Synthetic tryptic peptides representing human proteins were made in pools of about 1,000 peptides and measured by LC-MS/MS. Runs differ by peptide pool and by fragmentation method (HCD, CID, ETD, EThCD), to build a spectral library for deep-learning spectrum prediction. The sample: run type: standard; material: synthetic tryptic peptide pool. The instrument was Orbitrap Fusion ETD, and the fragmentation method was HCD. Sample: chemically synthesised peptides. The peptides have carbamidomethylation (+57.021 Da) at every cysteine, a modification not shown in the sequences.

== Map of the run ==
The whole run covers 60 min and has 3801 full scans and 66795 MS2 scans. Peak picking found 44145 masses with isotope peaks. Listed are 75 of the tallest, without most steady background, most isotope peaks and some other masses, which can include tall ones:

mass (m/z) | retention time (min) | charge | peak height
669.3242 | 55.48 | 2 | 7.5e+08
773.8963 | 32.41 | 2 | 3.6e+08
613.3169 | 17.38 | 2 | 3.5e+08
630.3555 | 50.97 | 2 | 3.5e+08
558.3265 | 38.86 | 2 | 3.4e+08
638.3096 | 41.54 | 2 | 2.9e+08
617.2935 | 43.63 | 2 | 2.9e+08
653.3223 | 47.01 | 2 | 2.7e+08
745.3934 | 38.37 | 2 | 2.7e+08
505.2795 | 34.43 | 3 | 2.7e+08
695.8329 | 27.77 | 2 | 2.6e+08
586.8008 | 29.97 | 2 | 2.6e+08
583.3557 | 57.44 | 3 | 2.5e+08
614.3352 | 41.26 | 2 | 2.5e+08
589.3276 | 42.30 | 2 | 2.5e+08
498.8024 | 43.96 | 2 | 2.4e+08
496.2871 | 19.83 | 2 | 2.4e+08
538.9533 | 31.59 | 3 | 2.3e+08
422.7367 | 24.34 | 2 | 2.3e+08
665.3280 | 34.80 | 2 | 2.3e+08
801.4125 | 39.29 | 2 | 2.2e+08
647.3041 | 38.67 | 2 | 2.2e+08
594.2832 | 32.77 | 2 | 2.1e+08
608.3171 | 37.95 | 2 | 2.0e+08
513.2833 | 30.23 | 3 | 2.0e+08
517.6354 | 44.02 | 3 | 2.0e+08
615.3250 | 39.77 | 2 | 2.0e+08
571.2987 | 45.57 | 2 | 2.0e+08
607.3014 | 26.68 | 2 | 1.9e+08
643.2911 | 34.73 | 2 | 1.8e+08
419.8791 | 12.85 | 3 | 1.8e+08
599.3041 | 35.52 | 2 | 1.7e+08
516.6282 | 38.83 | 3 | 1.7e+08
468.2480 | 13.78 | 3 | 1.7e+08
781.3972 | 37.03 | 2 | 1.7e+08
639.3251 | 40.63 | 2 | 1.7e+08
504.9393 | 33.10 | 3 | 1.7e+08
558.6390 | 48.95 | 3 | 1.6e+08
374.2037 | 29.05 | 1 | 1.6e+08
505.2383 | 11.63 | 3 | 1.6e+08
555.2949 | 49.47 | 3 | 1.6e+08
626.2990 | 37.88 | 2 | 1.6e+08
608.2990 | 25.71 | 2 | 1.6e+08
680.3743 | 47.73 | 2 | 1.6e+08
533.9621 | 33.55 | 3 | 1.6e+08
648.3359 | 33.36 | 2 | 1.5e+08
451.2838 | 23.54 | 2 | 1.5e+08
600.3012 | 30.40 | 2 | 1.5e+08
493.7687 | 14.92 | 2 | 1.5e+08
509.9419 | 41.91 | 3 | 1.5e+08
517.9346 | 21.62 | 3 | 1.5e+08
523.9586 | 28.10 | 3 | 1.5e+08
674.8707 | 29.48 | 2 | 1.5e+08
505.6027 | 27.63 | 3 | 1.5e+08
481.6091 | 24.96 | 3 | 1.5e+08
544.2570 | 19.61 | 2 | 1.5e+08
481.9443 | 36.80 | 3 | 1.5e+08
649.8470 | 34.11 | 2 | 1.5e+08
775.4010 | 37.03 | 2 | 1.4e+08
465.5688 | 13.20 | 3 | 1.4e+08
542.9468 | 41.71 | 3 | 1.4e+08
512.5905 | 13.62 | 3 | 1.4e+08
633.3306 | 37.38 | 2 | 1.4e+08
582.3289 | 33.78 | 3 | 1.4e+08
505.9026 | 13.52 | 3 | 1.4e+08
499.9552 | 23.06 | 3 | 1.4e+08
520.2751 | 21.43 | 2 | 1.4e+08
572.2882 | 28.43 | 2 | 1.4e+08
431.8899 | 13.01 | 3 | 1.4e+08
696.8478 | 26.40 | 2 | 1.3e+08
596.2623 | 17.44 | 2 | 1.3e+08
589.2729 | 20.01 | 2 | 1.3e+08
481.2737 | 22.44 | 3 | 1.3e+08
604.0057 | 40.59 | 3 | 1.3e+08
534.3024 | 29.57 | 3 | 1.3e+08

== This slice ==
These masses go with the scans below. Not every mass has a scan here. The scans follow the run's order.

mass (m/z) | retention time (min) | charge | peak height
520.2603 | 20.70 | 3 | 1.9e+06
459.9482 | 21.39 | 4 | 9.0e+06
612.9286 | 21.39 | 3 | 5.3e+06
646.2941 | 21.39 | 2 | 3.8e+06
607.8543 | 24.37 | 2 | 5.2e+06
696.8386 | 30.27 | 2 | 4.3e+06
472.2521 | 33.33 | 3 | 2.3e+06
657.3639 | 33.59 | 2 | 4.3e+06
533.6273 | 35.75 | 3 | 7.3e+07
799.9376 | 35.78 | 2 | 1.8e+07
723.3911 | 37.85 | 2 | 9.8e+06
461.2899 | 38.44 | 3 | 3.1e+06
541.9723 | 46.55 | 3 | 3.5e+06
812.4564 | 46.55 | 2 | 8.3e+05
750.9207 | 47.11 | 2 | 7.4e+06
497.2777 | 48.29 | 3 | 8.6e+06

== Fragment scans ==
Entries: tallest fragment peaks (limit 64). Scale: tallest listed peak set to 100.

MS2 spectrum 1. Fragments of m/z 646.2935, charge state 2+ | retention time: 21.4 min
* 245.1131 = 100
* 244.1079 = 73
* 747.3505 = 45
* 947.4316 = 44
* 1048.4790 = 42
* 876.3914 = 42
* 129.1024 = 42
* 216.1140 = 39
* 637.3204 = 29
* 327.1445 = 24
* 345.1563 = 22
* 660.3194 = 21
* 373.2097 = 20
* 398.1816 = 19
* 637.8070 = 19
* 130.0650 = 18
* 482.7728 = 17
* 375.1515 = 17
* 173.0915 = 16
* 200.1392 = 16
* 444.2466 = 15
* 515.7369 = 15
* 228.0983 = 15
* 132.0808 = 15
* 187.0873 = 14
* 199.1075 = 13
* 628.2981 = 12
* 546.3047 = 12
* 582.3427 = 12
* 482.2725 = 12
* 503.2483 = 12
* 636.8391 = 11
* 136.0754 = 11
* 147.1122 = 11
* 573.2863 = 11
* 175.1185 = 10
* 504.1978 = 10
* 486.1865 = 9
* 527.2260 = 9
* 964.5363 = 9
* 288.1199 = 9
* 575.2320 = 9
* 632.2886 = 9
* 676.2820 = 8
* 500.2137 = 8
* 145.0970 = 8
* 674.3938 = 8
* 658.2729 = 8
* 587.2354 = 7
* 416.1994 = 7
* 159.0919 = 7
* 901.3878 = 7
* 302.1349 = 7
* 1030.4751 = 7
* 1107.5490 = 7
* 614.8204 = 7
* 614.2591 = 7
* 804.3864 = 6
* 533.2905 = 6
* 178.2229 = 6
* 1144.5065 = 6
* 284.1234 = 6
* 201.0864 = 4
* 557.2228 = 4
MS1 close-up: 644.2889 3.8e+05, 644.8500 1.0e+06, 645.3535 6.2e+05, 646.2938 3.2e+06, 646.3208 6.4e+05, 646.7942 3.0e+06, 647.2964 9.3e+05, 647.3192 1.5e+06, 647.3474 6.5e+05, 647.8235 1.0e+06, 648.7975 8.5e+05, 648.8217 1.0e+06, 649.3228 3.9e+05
Suggested sequence: GWTAESSEAKPE, probability 99%
Fragment annotation: 245.1131 -> y2, 373.2097 -> y3, 444.2466 -> y4, 573.2863 -> y5, 660.3194 -> y6, 747.3505 -> y7, 876.3914 -> y8, 947.4316 -> y9, 1048.4790 -> y10, 244.1079 -> b2, 345.1563 -> b3, 416.1994 -> b4, 327.1445 -> b3-H2O, 398.1816 -> b4-H2O, 527.2260 -> b5-H2O, 614.2591 -> b6-H2O, 216.1140 -> a2, 145.0970 -> internal TA-CO, 173.0915 -> internal TA, 200.1392 -> internal AK, 201.0864 -> internal AE, 284.1234 -> internal TAE-H2O, 288.1199 -> internal AES, 302.1349 -> internal TAE, 375.1515 -> internal AESS, 159.0919 -> Imm-W

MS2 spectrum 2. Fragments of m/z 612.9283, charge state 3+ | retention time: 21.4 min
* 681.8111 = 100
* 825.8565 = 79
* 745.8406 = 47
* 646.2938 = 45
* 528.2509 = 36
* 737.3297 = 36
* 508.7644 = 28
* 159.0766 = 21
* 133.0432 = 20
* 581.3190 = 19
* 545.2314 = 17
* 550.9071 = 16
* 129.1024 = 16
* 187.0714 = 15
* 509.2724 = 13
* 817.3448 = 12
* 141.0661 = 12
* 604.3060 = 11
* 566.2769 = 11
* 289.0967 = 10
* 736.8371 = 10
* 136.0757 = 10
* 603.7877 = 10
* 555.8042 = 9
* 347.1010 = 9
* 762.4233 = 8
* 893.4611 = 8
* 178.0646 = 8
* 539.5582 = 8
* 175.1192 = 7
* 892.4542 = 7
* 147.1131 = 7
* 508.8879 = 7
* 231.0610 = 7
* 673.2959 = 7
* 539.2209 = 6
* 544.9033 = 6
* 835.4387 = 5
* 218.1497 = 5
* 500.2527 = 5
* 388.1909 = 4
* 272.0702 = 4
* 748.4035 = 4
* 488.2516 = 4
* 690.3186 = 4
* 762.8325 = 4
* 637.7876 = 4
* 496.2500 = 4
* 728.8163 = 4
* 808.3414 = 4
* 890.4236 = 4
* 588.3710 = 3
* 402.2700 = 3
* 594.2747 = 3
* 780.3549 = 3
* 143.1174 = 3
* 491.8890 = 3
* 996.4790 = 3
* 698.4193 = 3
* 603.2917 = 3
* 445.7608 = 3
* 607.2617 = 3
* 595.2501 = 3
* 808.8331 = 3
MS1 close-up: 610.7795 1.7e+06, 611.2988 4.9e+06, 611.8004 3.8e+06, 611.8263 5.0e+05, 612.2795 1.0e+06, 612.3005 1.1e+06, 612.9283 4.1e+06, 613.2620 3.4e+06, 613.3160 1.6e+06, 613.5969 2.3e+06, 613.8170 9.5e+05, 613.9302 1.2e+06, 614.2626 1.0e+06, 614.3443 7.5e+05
Suggested sequence: GECQACDQLHFCRR, probability 99%
Fragment annotation: 175.1192 -> y1, 388.1909 -> y5^2+, 508.7644 -> y7^2+, 566.2769 -> y8^2+, 646.2938 -> y9^2+, 681.8111 -> y10^2+, 745.8406 -> y11^2+, 825.8565 -> y12^2+, 550.9071 -> y12^3+, 187.0714 -> b2, 347.1010 -> b3, 500.2527 -> y7-NH3^2+, 673.2959 -> y10-NH3^2+, 736.8371 -> y11-H2O^2+, 737.3297 -> y11-NH3^2+, 817.3448 -> y12-NH3^2+, 159.0766 -> a2, 289.0967 -> internal CQ, 133.0432 -> Imm-C(cam), 509.2724 -> y7^2+ isotope

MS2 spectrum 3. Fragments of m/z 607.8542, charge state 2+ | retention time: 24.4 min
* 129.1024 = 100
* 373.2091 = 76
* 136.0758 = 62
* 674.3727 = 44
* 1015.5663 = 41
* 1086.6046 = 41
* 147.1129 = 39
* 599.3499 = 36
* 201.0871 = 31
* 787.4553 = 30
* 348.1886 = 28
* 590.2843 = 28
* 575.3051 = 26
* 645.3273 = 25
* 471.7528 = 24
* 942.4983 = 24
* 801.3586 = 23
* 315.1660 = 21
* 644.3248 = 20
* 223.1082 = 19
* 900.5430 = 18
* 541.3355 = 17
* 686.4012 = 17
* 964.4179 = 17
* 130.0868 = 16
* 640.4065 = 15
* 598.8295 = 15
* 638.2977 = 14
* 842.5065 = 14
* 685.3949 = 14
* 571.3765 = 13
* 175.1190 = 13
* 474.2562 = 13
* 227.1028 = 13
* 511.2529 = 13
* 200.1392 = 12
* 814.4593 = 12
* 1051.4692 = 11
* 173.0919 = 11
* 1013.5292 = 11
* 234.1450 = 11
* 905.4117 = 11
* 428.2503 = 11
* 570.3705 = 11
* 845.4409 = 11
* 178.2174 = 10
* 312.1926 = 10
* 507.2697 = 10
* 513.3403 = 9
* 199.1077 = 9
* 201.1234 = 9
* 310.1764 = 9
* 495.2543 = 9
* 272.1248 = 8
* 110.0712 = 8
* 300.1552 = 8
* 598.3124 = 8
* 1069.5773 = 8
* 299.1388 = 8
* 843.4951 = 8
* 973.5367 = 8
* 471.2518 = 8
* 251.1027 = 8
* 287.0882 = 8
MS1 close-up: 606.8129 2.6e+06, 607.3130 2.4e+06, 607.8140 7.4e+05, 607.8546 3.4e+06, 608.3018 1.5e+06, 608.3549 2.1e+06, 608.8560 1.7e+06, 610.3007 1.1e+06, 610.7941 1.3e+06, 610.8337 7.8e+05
Suggested sequence: KADLIVTTPEK, probability 99%
Fragment annotation: 147.1129 -> y1, 373.2091 -> y3, 474.2562 -> y4, 575.3051 -> y5, 674.3727 -> y6, 787.4553 -> y7, 900.5430 -> y8, 1015.5663 -> y9, 1086.6046 -> y10, 200.1392 -> b2, 315.1660 -> b3, 428.2503 -> b4, 541.3355 -> b5, 640.4065 -> b6, 842.5065 -> b8, 129.1024 -> y1-H2O, 130.0868 -> y1-NH3, 1069.5773 -> y10-NH3, 312.1926 -> b6-NH3^2+, 513.3403 -> a5, 199.1077 -> internal TP, 201.1234 -> internal VT, 227.1028 -> internal PE, 300.1552 -> internal ADL

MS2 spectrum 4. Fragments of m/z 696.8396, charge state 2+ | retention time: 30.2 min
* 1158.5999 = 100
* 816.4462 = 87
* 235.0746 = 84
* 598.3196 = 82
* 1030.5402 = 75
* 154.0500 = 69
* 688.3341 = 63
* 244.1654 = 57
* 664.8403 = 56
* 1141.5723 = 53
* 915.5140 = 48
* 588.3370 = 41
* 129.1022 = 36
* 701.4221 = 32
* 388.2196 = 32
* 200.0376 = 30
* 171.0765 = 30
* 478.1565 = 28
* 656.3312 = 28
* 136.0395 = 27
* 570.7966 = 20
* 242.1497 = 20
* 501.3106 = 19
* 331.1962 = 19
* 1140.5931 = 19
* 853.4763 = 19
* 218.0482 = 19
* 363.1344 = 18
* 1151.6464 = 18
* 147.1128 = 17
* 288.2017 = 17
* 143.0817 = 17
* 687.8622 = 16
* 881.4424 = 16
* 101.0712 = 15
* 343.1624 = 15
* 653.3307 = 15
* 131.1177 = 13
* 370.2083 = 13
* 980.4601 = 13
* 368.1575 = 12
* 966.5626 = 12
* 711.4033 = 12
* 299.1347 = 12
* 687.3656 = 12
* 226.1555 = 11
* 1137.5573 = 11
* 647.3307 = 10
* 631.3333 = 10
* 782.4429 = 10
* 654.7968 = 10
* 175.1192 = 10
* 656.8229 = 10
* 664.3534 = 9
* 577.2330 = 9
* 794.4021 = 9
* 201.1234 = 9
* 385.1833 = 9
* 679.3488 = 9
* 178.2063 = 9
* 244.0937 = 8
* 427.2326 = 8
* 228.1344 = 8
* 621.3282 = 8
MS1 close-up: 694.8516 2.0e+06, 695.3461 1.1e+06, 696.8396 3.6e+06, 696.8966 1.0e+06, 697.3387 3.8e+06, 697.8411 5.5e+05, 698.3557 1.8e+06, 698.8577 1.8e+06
Suggested sequence: SM[Oxidation]QDVDLSLGSPK, probability 99%
Fragment annotation: 147.1128 -> y1, 244.1654 -> y2, 331.1962 -> y3, 388.2196 -> y4, 501.3106 -> y5, 588.3370 -> y6, 701.4221 -> y7, 816.4462 -> y8, 915.5140 -> y9, 1030.5402 -> y10, 1158.5999 -> y11, 653.3307 -> y12^2+, 235.0746 -> b2, 363.1344 -> b3, 478.1565 -> b4, 577.2330 -> b5, 129.1022 -> y1-H2O, 226.1555 -> y2-H2O, 370.2083 -> y4-H2O, 1140.5931 -> y11-H2O, 1141.5723 -> y11-NH3, 570.7966 -> y11-H2O^2+, 621.3282 -> y12-CH4SO^2+, 171.0765 -> b2-CH4SO, 299.1347 -> b3-CH4SO, 664.8403 -> prec-CH4SO^2+, 688.3341 -> prec-NH3^2+, 201.1234 -> internal LS, 244.0937 -> internal QD, 343.1624 -> internal QDV, 101.0712 -> Imm-Q

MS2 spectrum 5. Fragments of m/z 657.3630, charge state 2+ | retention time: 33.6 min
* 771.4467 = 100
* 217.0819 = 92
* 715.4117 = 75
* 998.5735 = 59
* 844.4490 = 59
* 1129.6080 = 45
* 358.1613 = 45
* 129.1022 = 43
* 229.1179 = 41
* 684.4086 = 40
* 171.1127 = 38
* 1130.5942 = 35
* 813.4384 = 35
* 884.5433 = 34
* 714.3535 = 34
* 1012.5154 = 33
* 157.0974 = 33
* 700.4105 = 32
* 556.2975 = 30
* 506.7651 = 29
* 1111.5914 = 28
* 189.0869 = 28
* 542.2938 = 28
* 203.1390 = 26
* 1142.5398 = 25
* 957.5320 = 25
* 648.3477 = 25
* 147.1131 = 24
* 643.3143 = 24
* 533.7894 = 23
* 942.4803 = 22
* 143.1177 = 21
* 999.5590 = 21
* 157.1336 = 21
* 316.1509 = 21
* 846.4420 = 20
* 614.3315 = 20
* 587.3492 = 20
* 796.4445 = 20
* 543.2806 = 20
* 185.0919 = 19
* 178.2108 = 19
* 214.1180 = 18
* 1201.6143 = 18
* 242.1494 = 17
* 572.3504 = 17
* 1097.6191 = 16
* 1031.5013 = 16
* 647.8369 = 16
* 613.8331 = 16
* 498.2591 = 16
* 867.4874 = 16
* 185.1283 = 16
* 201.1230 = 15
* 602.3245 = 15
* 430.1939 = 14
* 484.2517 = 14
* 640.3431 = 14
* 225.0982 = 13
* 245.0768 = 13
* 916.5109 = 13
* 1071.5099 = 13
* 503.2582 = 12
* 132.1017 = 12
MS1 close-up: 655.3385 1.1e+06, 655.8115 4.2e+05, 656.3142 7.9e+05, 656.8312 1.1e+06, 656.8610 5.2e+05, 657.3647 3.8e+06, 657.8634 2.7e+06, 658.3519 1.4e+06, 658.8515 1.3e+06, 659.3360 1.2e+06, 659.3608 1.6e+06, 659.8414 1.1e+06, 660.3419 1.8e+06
Suggested sequence: SEVNLAQRNVAL, probability 99%
Fragment annotation: 132.1017 -> y1, 203.1390 -> y2, 572.3504 -> y5, 700.4105 -> y6, 771.4467 -> y7, 884.5433 -> y8, 998.5735 -> y9, 217.0819 -> b2, 316.1509 -> b3, 430.1939 -> b4, 543.2806 -> b5, 1012.5154 -> b9, 506.7651 -> b9^2+, 1111.5914 -> b10, 556.2975 -> b10^2+, 185.1283 -> y2-H2O, 189.0869 -> a2, 648.3477 -> prec-H2O^2+

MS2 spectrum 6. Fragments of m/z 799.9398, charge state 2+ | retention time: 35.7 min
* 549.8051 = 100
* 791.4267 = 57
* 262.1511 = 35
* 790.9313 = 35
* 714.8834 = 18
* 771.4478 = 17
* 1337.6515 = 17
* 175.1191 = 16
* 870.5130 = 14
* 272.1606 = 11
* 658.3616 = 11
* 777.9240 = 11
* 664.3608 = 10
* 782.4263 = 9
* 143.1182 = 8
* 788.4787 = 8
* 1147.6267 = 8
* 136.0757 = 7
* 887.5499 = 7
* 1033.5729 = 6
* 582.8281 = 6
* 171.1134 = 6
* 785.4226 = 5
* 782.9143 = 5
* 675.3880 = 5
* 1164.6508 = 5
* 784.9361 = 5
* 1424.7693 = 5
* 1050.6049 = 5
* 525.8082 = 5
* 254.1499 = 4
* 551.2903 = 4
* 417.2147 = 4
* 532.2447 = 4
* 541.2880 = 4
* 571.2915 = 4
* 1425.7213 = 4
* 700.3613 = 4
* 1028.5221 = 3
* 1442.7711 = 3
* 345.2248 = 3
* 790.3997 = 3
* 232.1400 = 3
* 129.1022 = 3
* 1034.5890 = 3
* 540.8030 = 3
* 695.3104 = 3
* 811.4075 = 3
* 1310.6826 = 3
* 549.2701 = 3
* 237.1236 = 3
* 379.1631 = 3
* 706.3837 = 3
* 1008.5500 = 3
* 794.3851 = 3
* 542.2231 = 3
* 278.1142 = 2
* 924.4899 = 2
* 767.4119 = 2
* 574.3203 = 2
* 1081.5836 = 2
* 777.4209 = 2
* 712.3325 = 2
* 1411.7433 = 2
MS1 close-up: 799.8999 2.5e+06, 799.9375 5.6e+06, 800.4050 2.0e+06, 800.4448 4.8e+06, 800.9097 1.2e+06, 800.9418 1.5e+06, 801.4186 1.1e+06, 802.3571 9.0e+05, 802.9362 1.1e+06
Suggested sequence: GITYNYVISSRLGR, probability 99%
Fragment annotation: 175.1191 -> y1, 232.1400 -> y2, 345.2248 -> y3, 675.3880 -> y6, 788.4787 -> y7, 887.5499 -> y8, 1050.6049 -> y9, 525.8082 -> y9^2+, 1164.6508 -> y10, 582.8281 -> y10^2+, 664.3608 -> y11^2+, 714.8834 -> y12^2+, 171.1134 -> b2, 272.1606 -> b3, 549.2701 -> b5, 712.3325 -> b6, 811.4075 -> b7, 924.4899 -> b8, 1424.7693 -> b13, 658.3616 -> y6-NH3, 870.5130 -> y8-NH3, 1033.5729 -> y9-NH3, 1147.6267 -> y10-NH3, 574.3203 -> y10-NH3^2+, 1310.6826 -> y11-NH3, 1411.7433 -> y12-NH3, 706.3837 -> y12-NH3^2+, 254.1499 -> b3-H2O, 417.2147 -> b4-H2O, 532.2447 -> b5-NH3, 695.3104 -> b6-NH3, 794.3851 -> b7-NH3, 143.1182 -> a2, 790.9313 -> prec-H2O^2+, 791.4267 -> prec-NH3^2+, 278.1142 -> internal YN, 379.1631 -> internal TYN, 542.2231 -> internal TYNY, 136.0757 -> Imm-Y, 1034.5890 -> y9-NH3 isotope

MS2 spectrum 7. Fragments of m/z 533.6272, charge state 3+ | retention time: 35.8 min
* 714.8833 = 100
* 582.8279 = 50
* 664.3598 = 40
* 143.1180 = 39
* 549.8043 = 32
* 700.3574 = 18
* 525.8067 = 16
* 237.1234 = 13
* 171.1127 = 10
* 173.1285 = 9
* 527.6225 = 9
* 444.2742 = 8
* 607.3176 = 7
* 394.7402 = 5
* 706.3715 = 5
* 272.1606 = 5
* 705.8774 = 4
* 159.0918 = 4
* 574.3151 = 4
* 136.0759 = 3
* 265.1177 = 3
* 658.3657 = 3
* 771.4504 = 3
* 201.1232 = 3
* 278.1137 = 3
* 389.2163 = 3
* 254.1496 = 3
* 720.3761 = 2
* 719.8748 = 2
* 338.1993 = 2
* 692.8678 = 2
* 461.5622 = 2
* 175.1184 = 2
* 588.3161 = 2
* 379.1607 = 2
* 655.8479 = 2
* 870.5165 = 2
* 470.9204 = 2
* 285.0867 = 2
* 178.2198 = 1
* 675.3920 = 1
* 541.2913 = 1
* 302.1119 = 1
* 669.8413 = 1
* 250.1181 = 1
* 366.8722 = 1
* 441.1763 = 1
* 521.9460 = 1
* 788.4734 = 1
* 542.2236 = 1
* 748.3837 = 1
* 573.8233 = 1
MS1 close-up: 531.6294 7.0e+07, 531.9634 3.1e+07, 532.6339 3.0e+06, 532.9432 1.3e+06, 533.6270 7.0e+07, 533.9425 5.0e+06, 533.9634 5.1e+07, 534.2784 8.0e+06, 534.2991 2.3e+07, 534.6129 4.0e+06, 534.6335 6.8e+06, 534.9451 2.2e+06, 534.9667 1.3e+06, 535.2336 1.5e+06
The same neutral mass as scan 6, in a different charge state and at about the same time. The peaks in common include that scan's b3, y1, y6, y7, y9^2+, y10^2+, y11^2+ and y12^2+.
Suggested sequence: GITYNYVISSRLGR, probability 99%
Fragment annotation: 175.1184 -> y1, 675.3920 -> y6, 338.1993 -> y6^2+, 788.4734 -> y7, 394.7402 -> y7^2+, 444.2742 -> y8^2+, 525.8067 -> y9^2+, 582.8279 -> y10^2+, 664.3598 -> y11^2+, 714.8833 -> y12^2+, 171.1127 -> b2, 272.1606 -> b3, 658.3657 -> y6-NH3, 870.5165 -> y8-NH3, 573.8233 -> y10-H2O^2+, 574.3151 -> y10-NH3^2+, 655.8479 -> y11-NH3^2+, 705.8774 -> y12-H2O^2+, 706.3715 -> y12-NH3^2+, 254.1496 -> b3-H2O, 143.1180 -> a2, 527.6225 -> prec-H2O^3+, 173.1285 -> internal IS-CO, 201.1232 -> internal IS, 237.1234 -> internal TY-CO, 250.1181 -> internal YN-CO, 265.1177 -> internal TY, 278.1137 -> internal YN, 379.1607 -> internal TYN, 441.1763 -> internal YNY, 542.2236 -> internal TYNY, 136.0759 -> Imm-Y

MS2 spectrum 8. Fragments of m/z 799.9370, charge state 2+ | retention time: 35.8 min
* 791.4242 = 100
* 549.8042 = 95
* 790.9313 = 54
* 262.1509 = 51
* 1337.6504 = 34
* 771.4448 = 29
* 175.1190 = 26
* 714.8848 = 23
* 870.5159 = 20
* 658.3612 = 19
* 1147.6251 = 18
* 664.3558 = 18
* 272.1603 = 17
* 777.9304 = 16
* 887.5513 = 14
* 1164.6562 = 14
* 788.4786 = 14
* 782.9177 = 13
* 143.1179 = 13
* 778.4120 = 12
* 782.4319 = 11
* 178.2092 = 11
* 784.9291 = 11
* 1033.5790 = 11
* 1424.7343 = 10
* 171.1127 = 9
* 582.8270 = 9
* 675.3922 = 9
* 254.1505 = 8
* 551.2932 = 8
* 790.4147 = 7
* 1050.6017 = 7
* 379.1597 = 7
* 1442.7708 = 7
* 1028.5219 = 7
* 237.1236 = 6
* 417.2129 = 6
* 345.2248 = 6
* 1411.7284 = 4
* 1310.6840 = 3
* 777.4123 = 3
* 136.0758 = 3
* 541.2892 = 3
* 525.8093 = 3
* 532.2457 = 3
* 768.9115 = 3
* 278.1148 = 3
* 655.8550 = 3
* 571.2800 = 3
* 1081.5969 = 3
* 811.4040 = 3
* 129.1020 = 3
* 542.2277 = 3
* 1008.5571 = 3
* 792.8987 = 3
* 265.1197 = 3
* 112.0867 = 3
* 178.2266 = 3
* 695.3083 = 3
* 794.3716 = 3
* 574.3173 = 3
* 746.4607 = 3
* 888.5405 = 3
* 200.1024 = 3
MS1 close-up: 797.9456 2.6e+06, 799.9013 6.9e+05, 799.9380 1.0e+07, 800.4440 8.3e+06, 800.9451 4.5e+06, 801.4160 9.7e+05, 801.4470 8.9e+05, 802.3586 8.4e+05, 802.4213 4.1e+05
The same neutral mass as scan 7, in a different charge state and at about the same time. Shared peaks include that scan's b3, y1, y6, y7, y9^2+, y10^2+, y11^2+ and y12^2+.
Suggested sequence: GITYNYVISSRLGR, probability 99%
Fragment annotation: 175.1190 -> y1, 345.2248 -> y3, 675.3922 -> y6, 788.4786 -> y7, 887.5513 -> y8, 1050.6017 -> y9, 525.8093 -> y9^2+, 1164.6562 -> y10, 582.8270 -> y10^2+, 664.3558 -> y11^2+, 714.8848 -> y12^2+, 771.4448 -> y13^2+, 171.1127 -> b2, 272.1603 -> b3, 811.4040 -> b7, 1424.7343 -> b13, 658.3612 -> y6-NH3, 870.5159 -> y8-NH3, 1033.5790 -> y9-NH3, 1147.6251 -> y10-NH3, 574.3173 -> y10-NH3^2+, 1310.6840 -> y11-NH3, 655.8550 -> y11-NH3^2+, 1411.7284 -> y12-NH3, 254.1505 -> b3-H2O, 417.2129 -> b4-H2O, 532.2457 -> b5-NH3, 695.3083 -> b6-NH3, 794.3716 -> b7-NH3, 143.1179 -> a2, 790.9313 -> prec-H2O^2+, 791.4242 -> prec-NH3^2+, 237.1236 -> internal TY-CO, 265.1197 -> internal TY, 278.1148 -> internal YN, 379.1597 -> internal TYN, 542.2277 -> internal TYNY, 112.0867 -> Imm-R-NH3, 136.0758 -> Imm-Y, 888.5405 -> y8 isotope

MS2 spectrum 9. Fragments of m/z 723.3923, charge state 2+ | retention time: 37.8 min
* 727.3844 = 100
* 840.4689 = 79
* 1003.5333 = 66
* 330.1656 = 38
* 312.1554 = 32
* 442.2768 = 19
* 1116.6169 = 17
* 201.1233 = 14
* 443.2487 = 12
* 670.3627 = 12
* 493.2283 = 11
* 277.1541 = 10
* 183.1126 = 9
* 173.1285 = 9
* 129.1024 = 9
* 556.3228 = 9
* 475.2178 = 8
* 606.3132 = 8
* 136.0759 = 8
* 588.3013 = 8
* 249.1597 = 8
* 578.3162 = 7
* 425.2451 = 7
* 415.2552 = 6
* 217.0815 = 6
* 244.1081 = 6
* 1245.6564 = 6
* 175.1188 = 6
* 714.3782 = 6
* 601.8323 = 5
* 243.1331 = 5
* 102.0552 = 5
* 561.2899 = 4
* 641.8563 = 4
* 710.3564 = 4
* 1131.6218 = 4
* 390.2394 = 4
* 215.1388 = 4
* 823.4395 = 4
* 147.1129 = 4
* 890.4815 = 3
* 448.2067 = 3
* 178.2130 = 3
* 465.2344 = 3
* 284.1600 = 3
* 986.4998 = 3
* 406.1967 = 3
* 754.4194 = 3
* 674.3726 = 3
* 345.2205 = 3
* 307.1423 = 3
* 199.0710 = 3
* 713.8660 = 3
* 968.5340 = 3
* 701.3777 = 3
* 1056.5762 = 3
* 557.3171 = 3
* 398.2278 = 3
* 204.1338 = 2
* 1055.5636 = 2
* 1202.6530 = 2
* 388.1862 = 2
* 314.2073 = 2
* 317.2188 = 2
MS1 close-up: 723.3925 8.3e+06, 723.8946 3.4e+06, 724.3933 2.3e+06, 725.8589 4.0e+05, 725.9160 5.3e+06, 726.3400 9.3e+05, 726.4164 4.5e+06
Suggested sequence: LSELYLGNNPGLR, probability 99%
Fragment annotation: 175.1188 -> y1, 345.2205 -> y3, 442.2768 -> y4, 556.3228 -> y5, 670.3627 -> y6, 727.3844 -> y7, 840.4689 -> y8, 1003.5333 -> y9, 1116.6169 -> y10, 1245.6564 -> y11, 201.1233 -> b2, 330.1656 -> b3, 443.2487 -> b4, 606.3132 -> b5, 710.3564 -> y7-NH3, 823.4395 -> y8-NH3, 183.1126 -> b2-H2O, 312.1554 -> b3-H2O, 588.3013 -> b5-H2O, 986.4998 -> b9-H2O, 173.1285 -> a2, 415.2552 -> a4, 578.3162 -> a5, 199.0710 -> internal SE-H2O, 215.1388 -> internal EL-CO, 217.0815 -> internal SE, 243.1331 -> internal EL, 249.1597 -> internal LY-CO, 277.1541 -> internal LY, 388.1862 -> internal ELY-H2O, 390.2394 -> internal LYL, 406.1967 -> internal ELY, 493.2283 -> internal SELY, 102.0552 -> Imm-E, 136.0759 -> Imm-Y, 557.3171 -> y5 isotope

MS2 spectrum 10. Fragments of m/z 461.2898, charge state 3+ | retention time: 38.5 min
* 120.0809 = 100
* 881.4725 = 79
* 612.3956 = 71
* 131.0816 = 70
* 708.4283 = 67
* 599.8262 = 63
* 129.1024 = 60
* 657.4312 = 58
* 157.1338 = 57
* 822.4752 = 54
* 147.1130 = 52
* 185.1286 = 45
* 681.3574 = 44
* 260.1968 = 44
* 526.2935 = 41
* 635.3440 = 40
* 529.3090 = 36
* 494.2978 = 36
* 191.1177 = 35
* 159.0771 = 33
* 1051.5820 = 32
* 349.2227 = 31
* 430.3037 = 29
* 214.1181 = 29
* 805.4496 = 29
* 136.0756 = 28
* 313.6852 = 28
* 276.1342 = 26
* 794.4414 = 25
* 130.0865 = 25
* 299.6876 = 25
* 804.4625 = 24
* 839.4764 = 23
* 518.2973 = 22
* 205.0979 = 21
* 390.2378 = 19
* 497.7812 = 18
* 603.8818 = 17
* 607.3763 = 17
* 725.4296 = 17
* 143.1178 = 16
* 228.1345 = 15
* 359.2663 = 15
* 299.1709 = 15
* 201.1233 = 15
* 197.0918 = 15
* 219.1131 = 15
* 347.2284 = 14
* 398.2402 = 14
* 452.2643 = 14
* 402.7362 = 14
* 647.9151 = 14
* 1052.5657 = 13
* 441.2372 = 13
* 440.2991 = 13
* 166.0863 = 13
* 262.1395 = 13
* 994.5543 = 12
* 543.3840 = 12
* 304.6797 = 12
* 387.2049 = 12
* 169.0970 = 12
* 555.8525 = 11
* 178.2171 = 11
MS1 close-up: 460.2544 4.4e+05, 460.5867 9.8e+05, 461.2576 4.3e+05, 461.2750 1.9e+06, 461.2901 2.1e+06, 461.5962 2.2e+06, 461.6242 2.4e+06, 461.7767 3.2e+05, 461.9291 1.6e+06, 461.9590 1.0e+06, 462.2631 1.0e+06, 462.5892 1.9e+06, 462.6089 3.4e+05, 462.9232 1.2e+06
Suggested sequence: SALRTPVNLAVLK, probability 99%
Fragment annotation: 147.1130 -> y1, 260.1968 -> y2, 359.2663 -> y3, 430.3037 -> y4, 543.3840 -> y5, 657.4312 -> y6, 555.8525 -> y10^2+, 612.3956 -> y11^2+, 647.9151 -> y12^2+, 159.0771 -> b2, 529.3090 -> b5, 313.6852 -> b6^2+, 725.4296 -> b7, 839.4764 -> b8, 129.1024 -> y1-H2O, 130.0865 -> y1-NH3, 603.8818 -> y11-NH3^2+, 304.6797 -> b6-H2O^2+, 131.0816 -> a2, 299.1709 -> internal NLA, 398.2402 -> internal VNLA

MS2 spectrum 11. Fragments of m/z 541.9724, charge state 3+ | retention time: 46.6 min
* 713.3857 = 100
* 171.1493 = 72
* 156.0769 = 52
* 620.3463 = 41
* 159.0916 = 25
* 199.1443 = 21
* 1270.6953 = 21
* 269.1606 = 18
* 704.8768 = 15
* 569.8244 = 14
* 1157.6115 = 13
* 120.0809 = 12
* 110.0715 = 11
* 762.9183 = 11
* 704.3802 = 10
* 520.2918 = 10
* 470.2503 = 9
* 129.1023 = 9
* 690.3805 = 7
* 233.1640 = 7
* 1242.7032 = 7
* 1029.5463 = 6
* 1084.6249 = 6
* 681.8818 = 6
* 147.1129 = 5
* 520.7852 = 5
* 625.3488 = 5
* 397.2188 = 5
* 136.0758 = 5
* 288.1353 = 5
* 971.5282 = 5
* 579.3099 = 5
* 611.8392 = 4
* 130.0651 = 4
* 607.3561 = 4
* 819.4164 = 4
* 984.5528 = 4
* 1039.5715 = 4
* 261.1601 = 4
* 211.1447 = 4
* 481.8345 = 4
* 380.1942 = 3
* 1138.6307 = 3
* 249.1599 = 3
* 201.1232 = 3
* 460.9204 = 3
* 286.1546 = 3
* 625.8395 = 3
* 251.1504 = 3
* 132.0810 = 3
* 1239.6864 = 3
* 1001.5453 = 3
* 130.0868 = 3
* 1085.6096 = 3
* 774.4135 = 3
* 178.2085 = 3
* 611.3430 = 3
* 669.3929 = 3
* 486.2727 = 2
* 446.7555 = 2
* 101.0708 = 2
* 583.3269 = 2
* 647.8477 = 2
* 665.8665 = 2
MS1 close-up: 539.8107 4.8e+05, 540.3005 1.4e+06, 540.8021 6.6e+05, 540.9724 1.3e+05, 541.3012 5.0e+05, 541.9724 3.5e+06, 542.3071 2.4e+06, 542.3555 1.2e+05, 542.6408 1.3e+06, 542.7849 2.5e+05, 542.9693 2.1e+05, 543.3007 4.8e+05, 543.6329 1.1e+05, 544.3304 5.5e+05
Suggested sequence: VVWTVFREPIQLH, probability 99%
Fragment annotation: 156.0769 -> y1, 269.1606 -> y2, 397.2188 -> y3, 607.3561 -> y5, 446.7555 -> y7^2+, 1039.5715 -> y8, 520.2918 -> y8^2+, 1138.6307 -> y9, 569.8244 -> y9^2+, 1239.6864 -> y10, 620.3463 -> y10^2+, 713.3857 -> y11^2+, 762.9183 -> y12^2+, 199.1443 -> b2, 486.2727 -> b4, 251.1504 -> y2-H2O, 380.1942 -> y3-NH3, 611.3430 -> y10-H2O^2+, 611.8392 -> y10-NH3^2+, 704.3802 -> y11-H2O^2+, 704.8768 -> y11-NH3^2+, 171.1493 -> a2, 201.1232 -> internal TV, 211.1447 -> internal PI, 286.1546 -> internal VW, 288.1353 -> internal WT, 101.0708 -> Imm-Q, 110.0715 -> Imm-H, 120.0809 -> Imm-F, 159.0916 -> Imm-W, 520.7852 -> y8^2+ isotope

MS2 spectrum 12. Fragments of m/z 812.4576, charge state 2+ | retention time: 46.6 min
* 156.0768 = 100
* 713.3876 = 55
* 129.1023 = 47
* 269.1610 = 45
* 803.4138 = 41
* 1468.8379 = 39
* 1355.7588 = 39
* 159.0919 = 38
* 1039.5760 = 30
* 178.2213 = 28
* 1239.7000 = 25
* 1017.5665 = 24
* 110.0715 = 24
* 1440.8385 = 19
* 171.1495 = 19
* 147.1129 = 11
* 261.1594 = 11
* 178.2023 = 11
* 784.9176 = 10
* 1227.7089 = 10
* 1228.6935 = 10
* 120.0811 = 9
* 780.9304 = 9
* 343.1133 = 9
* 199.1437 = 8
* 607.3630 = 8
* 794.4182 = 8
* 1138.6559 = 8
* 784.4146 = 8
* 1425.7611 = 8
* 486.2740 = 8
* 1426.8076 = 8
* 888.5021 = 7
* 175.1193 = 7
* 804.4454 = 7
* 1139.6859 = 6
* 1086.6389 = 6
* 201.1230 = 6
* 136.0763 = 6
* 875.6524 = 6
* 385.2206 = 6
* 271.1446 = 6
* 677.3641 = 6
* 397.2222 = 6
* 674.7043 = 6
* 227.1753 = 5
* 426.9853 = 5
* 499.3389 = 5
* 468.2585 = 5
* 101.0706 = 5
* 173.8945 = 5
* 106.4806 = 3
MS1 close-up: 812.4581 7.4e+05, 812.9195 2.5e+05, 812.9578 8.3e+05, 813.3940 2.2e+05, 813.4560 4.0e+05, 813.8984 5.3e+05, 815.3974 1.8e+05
Same neutral mass as scan 11, in a different charge state and at about the same time. Recurring here: scan 11's y1, y2, y3, y5, y8, y9, y10 and y11^2+.
Suggested sequence: VVWTVFREPIQLH, probability 99%
Fragment annotation: 156.0768 -> y1, 269.1610 -> y2, 397.2222 -> y3, 607.3630 -> y5, 1039.5760 -> y8, 1138.6559 -> y9, 1239.7000 -> y10, 1425.7611 -> y11, 713.3876 -> y11^2+, 199.1437 -> b2, 385.2206 -> b3, 486.2740 -> b4, 888.5021 -> b7, 1017.5665 -> b8, 1227.7089 -> b10, 1355.7588 -> b11, 1468.8379 -> b12, 468.2585 -> b4-H2O, 171.1495 -> a2, 1440.8385 -> a12, 201.1230 -> internal TV, 101.0706 -> Imm-Q, 110.0715 -> Imm-H, 120.0811 -> Imm-F, 159.0919 -> Imm-W, 1228.6935 -> b10 isotope

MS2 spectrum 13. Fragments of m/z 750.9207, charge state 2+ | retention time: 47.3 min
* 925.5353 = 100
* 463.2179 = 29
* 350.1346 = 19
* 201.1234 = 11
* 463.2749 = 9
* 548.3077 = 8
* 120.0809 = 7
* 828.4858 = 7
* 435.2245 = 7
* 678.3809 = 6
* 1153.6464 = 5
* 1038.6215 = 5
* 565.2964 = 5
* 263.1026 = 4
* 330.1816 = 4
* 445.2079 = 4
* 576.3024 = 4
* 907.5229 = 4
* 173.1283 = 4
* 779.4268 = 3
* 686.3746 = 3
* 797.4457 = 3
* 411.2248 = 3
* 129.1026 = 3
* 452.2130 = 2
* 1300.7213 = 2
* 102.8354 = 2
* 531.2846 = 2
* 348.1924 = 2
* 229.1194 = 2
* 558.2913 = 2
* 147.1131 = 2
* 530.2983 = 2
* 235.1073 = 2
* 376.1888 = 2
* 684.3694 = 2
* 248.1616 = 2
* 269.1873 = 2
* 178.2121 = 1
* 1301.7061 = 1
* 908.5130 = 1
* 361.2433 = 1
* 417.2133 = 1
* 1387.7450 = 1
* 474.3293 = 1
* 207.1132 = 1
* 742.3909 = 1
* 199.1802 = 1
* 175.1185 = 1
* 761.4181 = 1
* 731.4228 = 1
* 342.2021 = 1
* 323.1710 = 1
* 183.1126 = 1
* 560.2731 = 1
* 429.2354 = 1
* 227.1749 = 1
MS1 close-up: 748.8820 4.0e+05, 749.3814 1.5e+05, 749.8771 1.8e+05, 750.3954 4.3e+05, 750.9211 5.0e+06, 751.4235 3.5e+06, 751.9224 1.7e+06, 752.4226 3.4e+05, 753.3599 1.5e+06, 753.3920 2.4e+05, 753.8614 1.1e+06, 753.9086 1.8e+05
Suggested sequence: ISFDIPPQEILTK, probability 99%
Fragment annotation: 147.1131 -> y1, 248.1616 -> y2, 361.2433 -> y3, 474.3293 -> y4, 731.4228 -> y6, 828.4858 -> y7, 925.5353 -> y8, 463.2749 -> y8^2+, 1038.6215 -> y9, 1153.6464 -> y10, 1300.7213 -> y11, 1387.7450 -> y12, 201.1234 -> b2, 348.1924 -> b3, 463.2179 -> b4, 576.3024 -> b5, 129.1026 -> y1-H2O, 907.5229 -> y8-H2O, 908.5130 -> y8-NH3, 183.1126 -> b2-H2O, 330.1816 -> b3-H2O, 445.2079 -> b4-H2O, 558.2913 -> b5-H2O, 173.1283 -> a2, 435.2245 -> a4, 548.3077 -> a5, 199.1802 -> internal IL-CO, 207.1132 -> internal SF-CO, 227.1749 -> internal IL, 229.1194 -> internal DI, 235.1073 -> internal SF, 263.1026 -> internal FD, 323.1710 -> internal PPQ, 350.1346 -> internal SFD, 376.1888 -> internal FDI, 452.2130 -> internal PPQE, 565.2964 -> internal PPQEI, 678.3809 -> internal PPQEIL, 120.0809 -> Imm-F, 1301.7061 -> y11 isotope

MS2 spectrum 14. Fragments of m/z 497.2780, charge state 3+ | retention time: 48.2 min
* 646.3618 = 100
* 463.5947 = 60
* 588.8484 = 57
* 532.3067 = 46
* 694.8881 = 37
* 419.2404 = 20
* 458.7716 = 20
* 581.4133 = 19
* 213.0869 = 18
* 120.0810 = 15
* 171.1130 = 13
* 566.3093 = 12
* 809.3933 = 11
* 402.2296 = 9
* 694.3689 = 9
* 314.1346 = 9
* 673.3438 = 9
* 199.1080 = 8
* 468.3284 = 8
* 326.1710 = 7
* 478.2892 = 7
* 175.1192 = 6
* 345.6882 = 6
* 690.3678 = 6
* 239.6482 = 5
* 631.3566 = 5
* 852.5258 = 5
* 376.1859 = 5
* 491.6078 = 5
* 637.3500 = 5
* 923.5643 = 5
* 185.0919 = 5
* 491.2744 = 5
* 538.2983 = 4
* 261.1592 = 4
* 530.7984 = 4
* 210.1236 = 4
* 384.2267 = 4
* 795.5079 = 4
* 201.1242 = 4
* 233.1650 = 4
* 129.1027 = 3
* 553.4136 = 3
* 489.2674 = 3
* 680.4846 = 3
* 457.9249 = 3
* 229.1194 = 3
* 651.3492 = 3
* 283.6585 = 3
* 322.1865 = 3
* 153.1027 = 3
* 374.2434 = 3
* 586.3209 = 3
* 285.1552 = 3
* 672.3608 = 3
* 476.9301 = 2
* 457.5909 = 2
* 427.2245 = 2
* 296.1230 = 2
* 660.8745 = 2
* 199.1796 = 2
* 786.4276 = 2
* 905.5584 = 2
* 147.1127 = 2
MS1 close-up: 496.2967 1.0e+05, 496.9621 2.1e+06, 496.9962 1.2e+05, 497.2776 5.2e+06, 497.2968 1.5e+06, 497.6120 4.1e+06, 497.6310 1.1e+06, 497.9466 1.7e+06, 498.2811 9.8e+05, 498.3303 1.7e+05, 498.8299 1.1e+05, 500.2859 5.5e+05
Suggested sequence: TPDLFLLPDRFR, probability 99%
Fragment annotation: 175.1192 -> y1, 322.1865 -> y2, 478.2892 -> y3, 239.6482 -> y3^2+, 690.3678 -> y5, 345.6882 -> y5^2+, 402.2296 -> y6^2+, 458.7716 -> y7^2+, 532.3067 -> y8^2+, 588.8484 -> y9^2+, 646.3618 -> y10^2+, 694.8881 -> y11^2+, 463.5947 -> y11^3+, 199.1080 -> b2, 314.1346 -> b3, 672.3608 -> y5-H2O, 673.3438 -> y5-NH3, 786.4276 -> y6-NH3, 296.1230 -> b3-H2O, 171.1130 -> a2, 491.2744 -> prec-H2O^3+, 185.0919 -> internal PD-CO, 201.1242 -> internal DL-CO, 213.0869 -> internal PD, 229.1194 -> internal DL, 233.1650 -> internal LF-CO, 261.1592 -> internal LF, 326.1710 -> internal PDL, 374.2434 -> internal LFL, 376.1859 -> internal DLF, 489.2674 -> internal DLFL, 586.3209 -> internal PDLFL, 120.0810 -> Imm-F, 491.6078 -> prec-H2O^3+ isotope

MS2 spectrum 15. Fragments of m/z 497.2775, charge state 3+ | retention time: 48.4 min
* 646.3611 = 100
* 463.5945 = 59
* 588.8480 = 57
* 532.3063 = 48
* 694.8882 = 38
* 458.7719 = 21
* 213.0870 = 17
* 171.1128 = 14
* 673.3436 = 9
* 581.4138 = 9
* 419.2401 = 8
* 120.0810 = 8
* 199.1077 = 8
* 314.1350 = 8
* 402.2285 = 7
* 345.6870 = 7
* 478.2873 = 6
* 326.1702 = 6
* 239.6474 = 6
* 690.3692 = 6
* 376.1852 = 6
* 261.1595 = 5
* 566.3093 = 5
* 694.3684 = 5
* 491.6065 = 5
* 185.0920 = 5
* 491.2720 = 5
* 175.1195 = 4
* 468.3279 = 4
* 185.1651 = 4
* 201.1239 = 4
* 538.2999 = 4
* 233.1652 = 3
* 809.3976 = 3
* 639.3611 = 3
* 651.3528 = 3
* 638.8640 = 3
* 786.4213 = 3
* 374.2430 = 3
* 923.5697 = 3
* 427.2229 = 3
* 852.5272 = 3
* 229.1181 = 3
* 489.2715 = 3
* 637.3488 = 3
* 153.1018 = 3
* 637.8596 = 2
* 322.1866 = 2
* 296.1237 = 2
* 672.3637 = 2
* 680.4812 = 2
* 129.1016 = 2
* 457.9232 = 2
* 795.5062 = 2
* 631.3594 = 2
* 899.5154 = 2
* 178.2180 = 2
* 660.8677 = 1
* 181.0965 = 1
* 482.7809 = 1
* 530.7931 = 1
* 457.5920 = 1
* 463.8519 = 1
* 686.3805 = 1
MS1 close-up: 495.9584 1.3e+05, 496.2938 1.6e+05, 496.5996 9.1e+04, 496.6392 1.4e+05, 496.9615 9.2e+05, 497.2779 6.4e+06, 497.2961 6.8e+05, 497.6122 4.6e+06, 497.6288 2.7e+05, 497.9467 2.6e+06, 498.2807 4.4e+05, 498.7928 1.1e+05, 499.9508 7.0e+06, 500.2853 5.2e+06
The same precursor as scan 14 and at about the same time. Recurring here: scan 14's y5^2+, y6^2+, y7^2+, y8^2+, y9^2+, y10^2+, y11^2+ and y11^3+.
Suggested sequence: TPDLFLLPDRFR, probability 99%
Fragment annotation: 175.1195 -> y1, 322.1866 -> y2, 478.2873 -> y3, 239.6474 -> y3^2+, 690.3692 -> y5, 345.6870 -> y5^2+, 402.2285 -> y6^2+, 458.7719 -> y7^2+, 532.3063 -> y8^2+, 588.8480 -> y9^2+, 646.3611 -> y10^2+, 694.8882 -> y11^2+, 463.5945 -> y11^3+, 199.1077 -> b2, 314.1350 -> b3, 427.2229 -> b4, 672.3637 -> y5-H2O, 673.3436 -> y5-NH3, 786.4213 -> y6-NH3, 899.5154 -> y7-NH3, 686.3805 -> y11-NH3^2+, 181.0965 -> b2-H2O, 296.1237 -> b3-H2O, 171.1128 -> a2, 491.2720 -> prec-H2O^3+, 491.6065 -> prec-NH3^3+, 185.0920 -> internal PD-CO, 201.1239 -> internal DL-CO, 213.0870 -> internal PD, 229.1181 -> internal DL, 233.1652 -> internal LF-CO, 261.1595 -> internal LF, 326.1702 -> internal PDL, 374.2430 -> internal LFL, 376.1852 -> internal DLF, 489.2715 -> internal DLFL, 120.0810 -> Imm-F

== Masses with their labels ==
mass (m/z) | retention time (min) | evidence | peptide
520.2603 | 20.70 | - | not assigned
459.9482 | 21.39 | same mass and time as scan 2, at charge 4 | GECQACDQLHFCRR
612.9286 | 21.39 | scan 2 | GECQACDQLHFCRR
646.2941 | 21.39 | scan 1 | GWTAESSEAKPE
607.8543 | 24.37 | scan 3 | KADLIVTTPEK
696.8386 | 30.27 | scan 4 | SM[Oxidation]QDVDLSLGSPK
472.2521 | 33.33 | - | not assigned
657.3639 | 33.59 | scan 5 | SEVNLAQRNVAL
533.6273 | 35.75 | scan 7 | GITYNYVISSRLGR
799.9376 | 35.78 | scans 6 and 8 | GITYNYVISSRLGR
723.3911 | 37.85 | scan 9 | LSELYLGNNPGLR
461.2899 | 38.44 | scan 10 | SALRTPVNLAVLK
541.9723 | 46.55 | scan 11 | VVWTVFREPIQLH
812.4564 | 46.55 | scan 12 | VVWTVFREPIQLH
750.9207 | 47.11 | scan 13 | ISFDIPPQEILTK
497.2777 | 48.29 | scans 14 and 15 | TPDLFLLPDRFR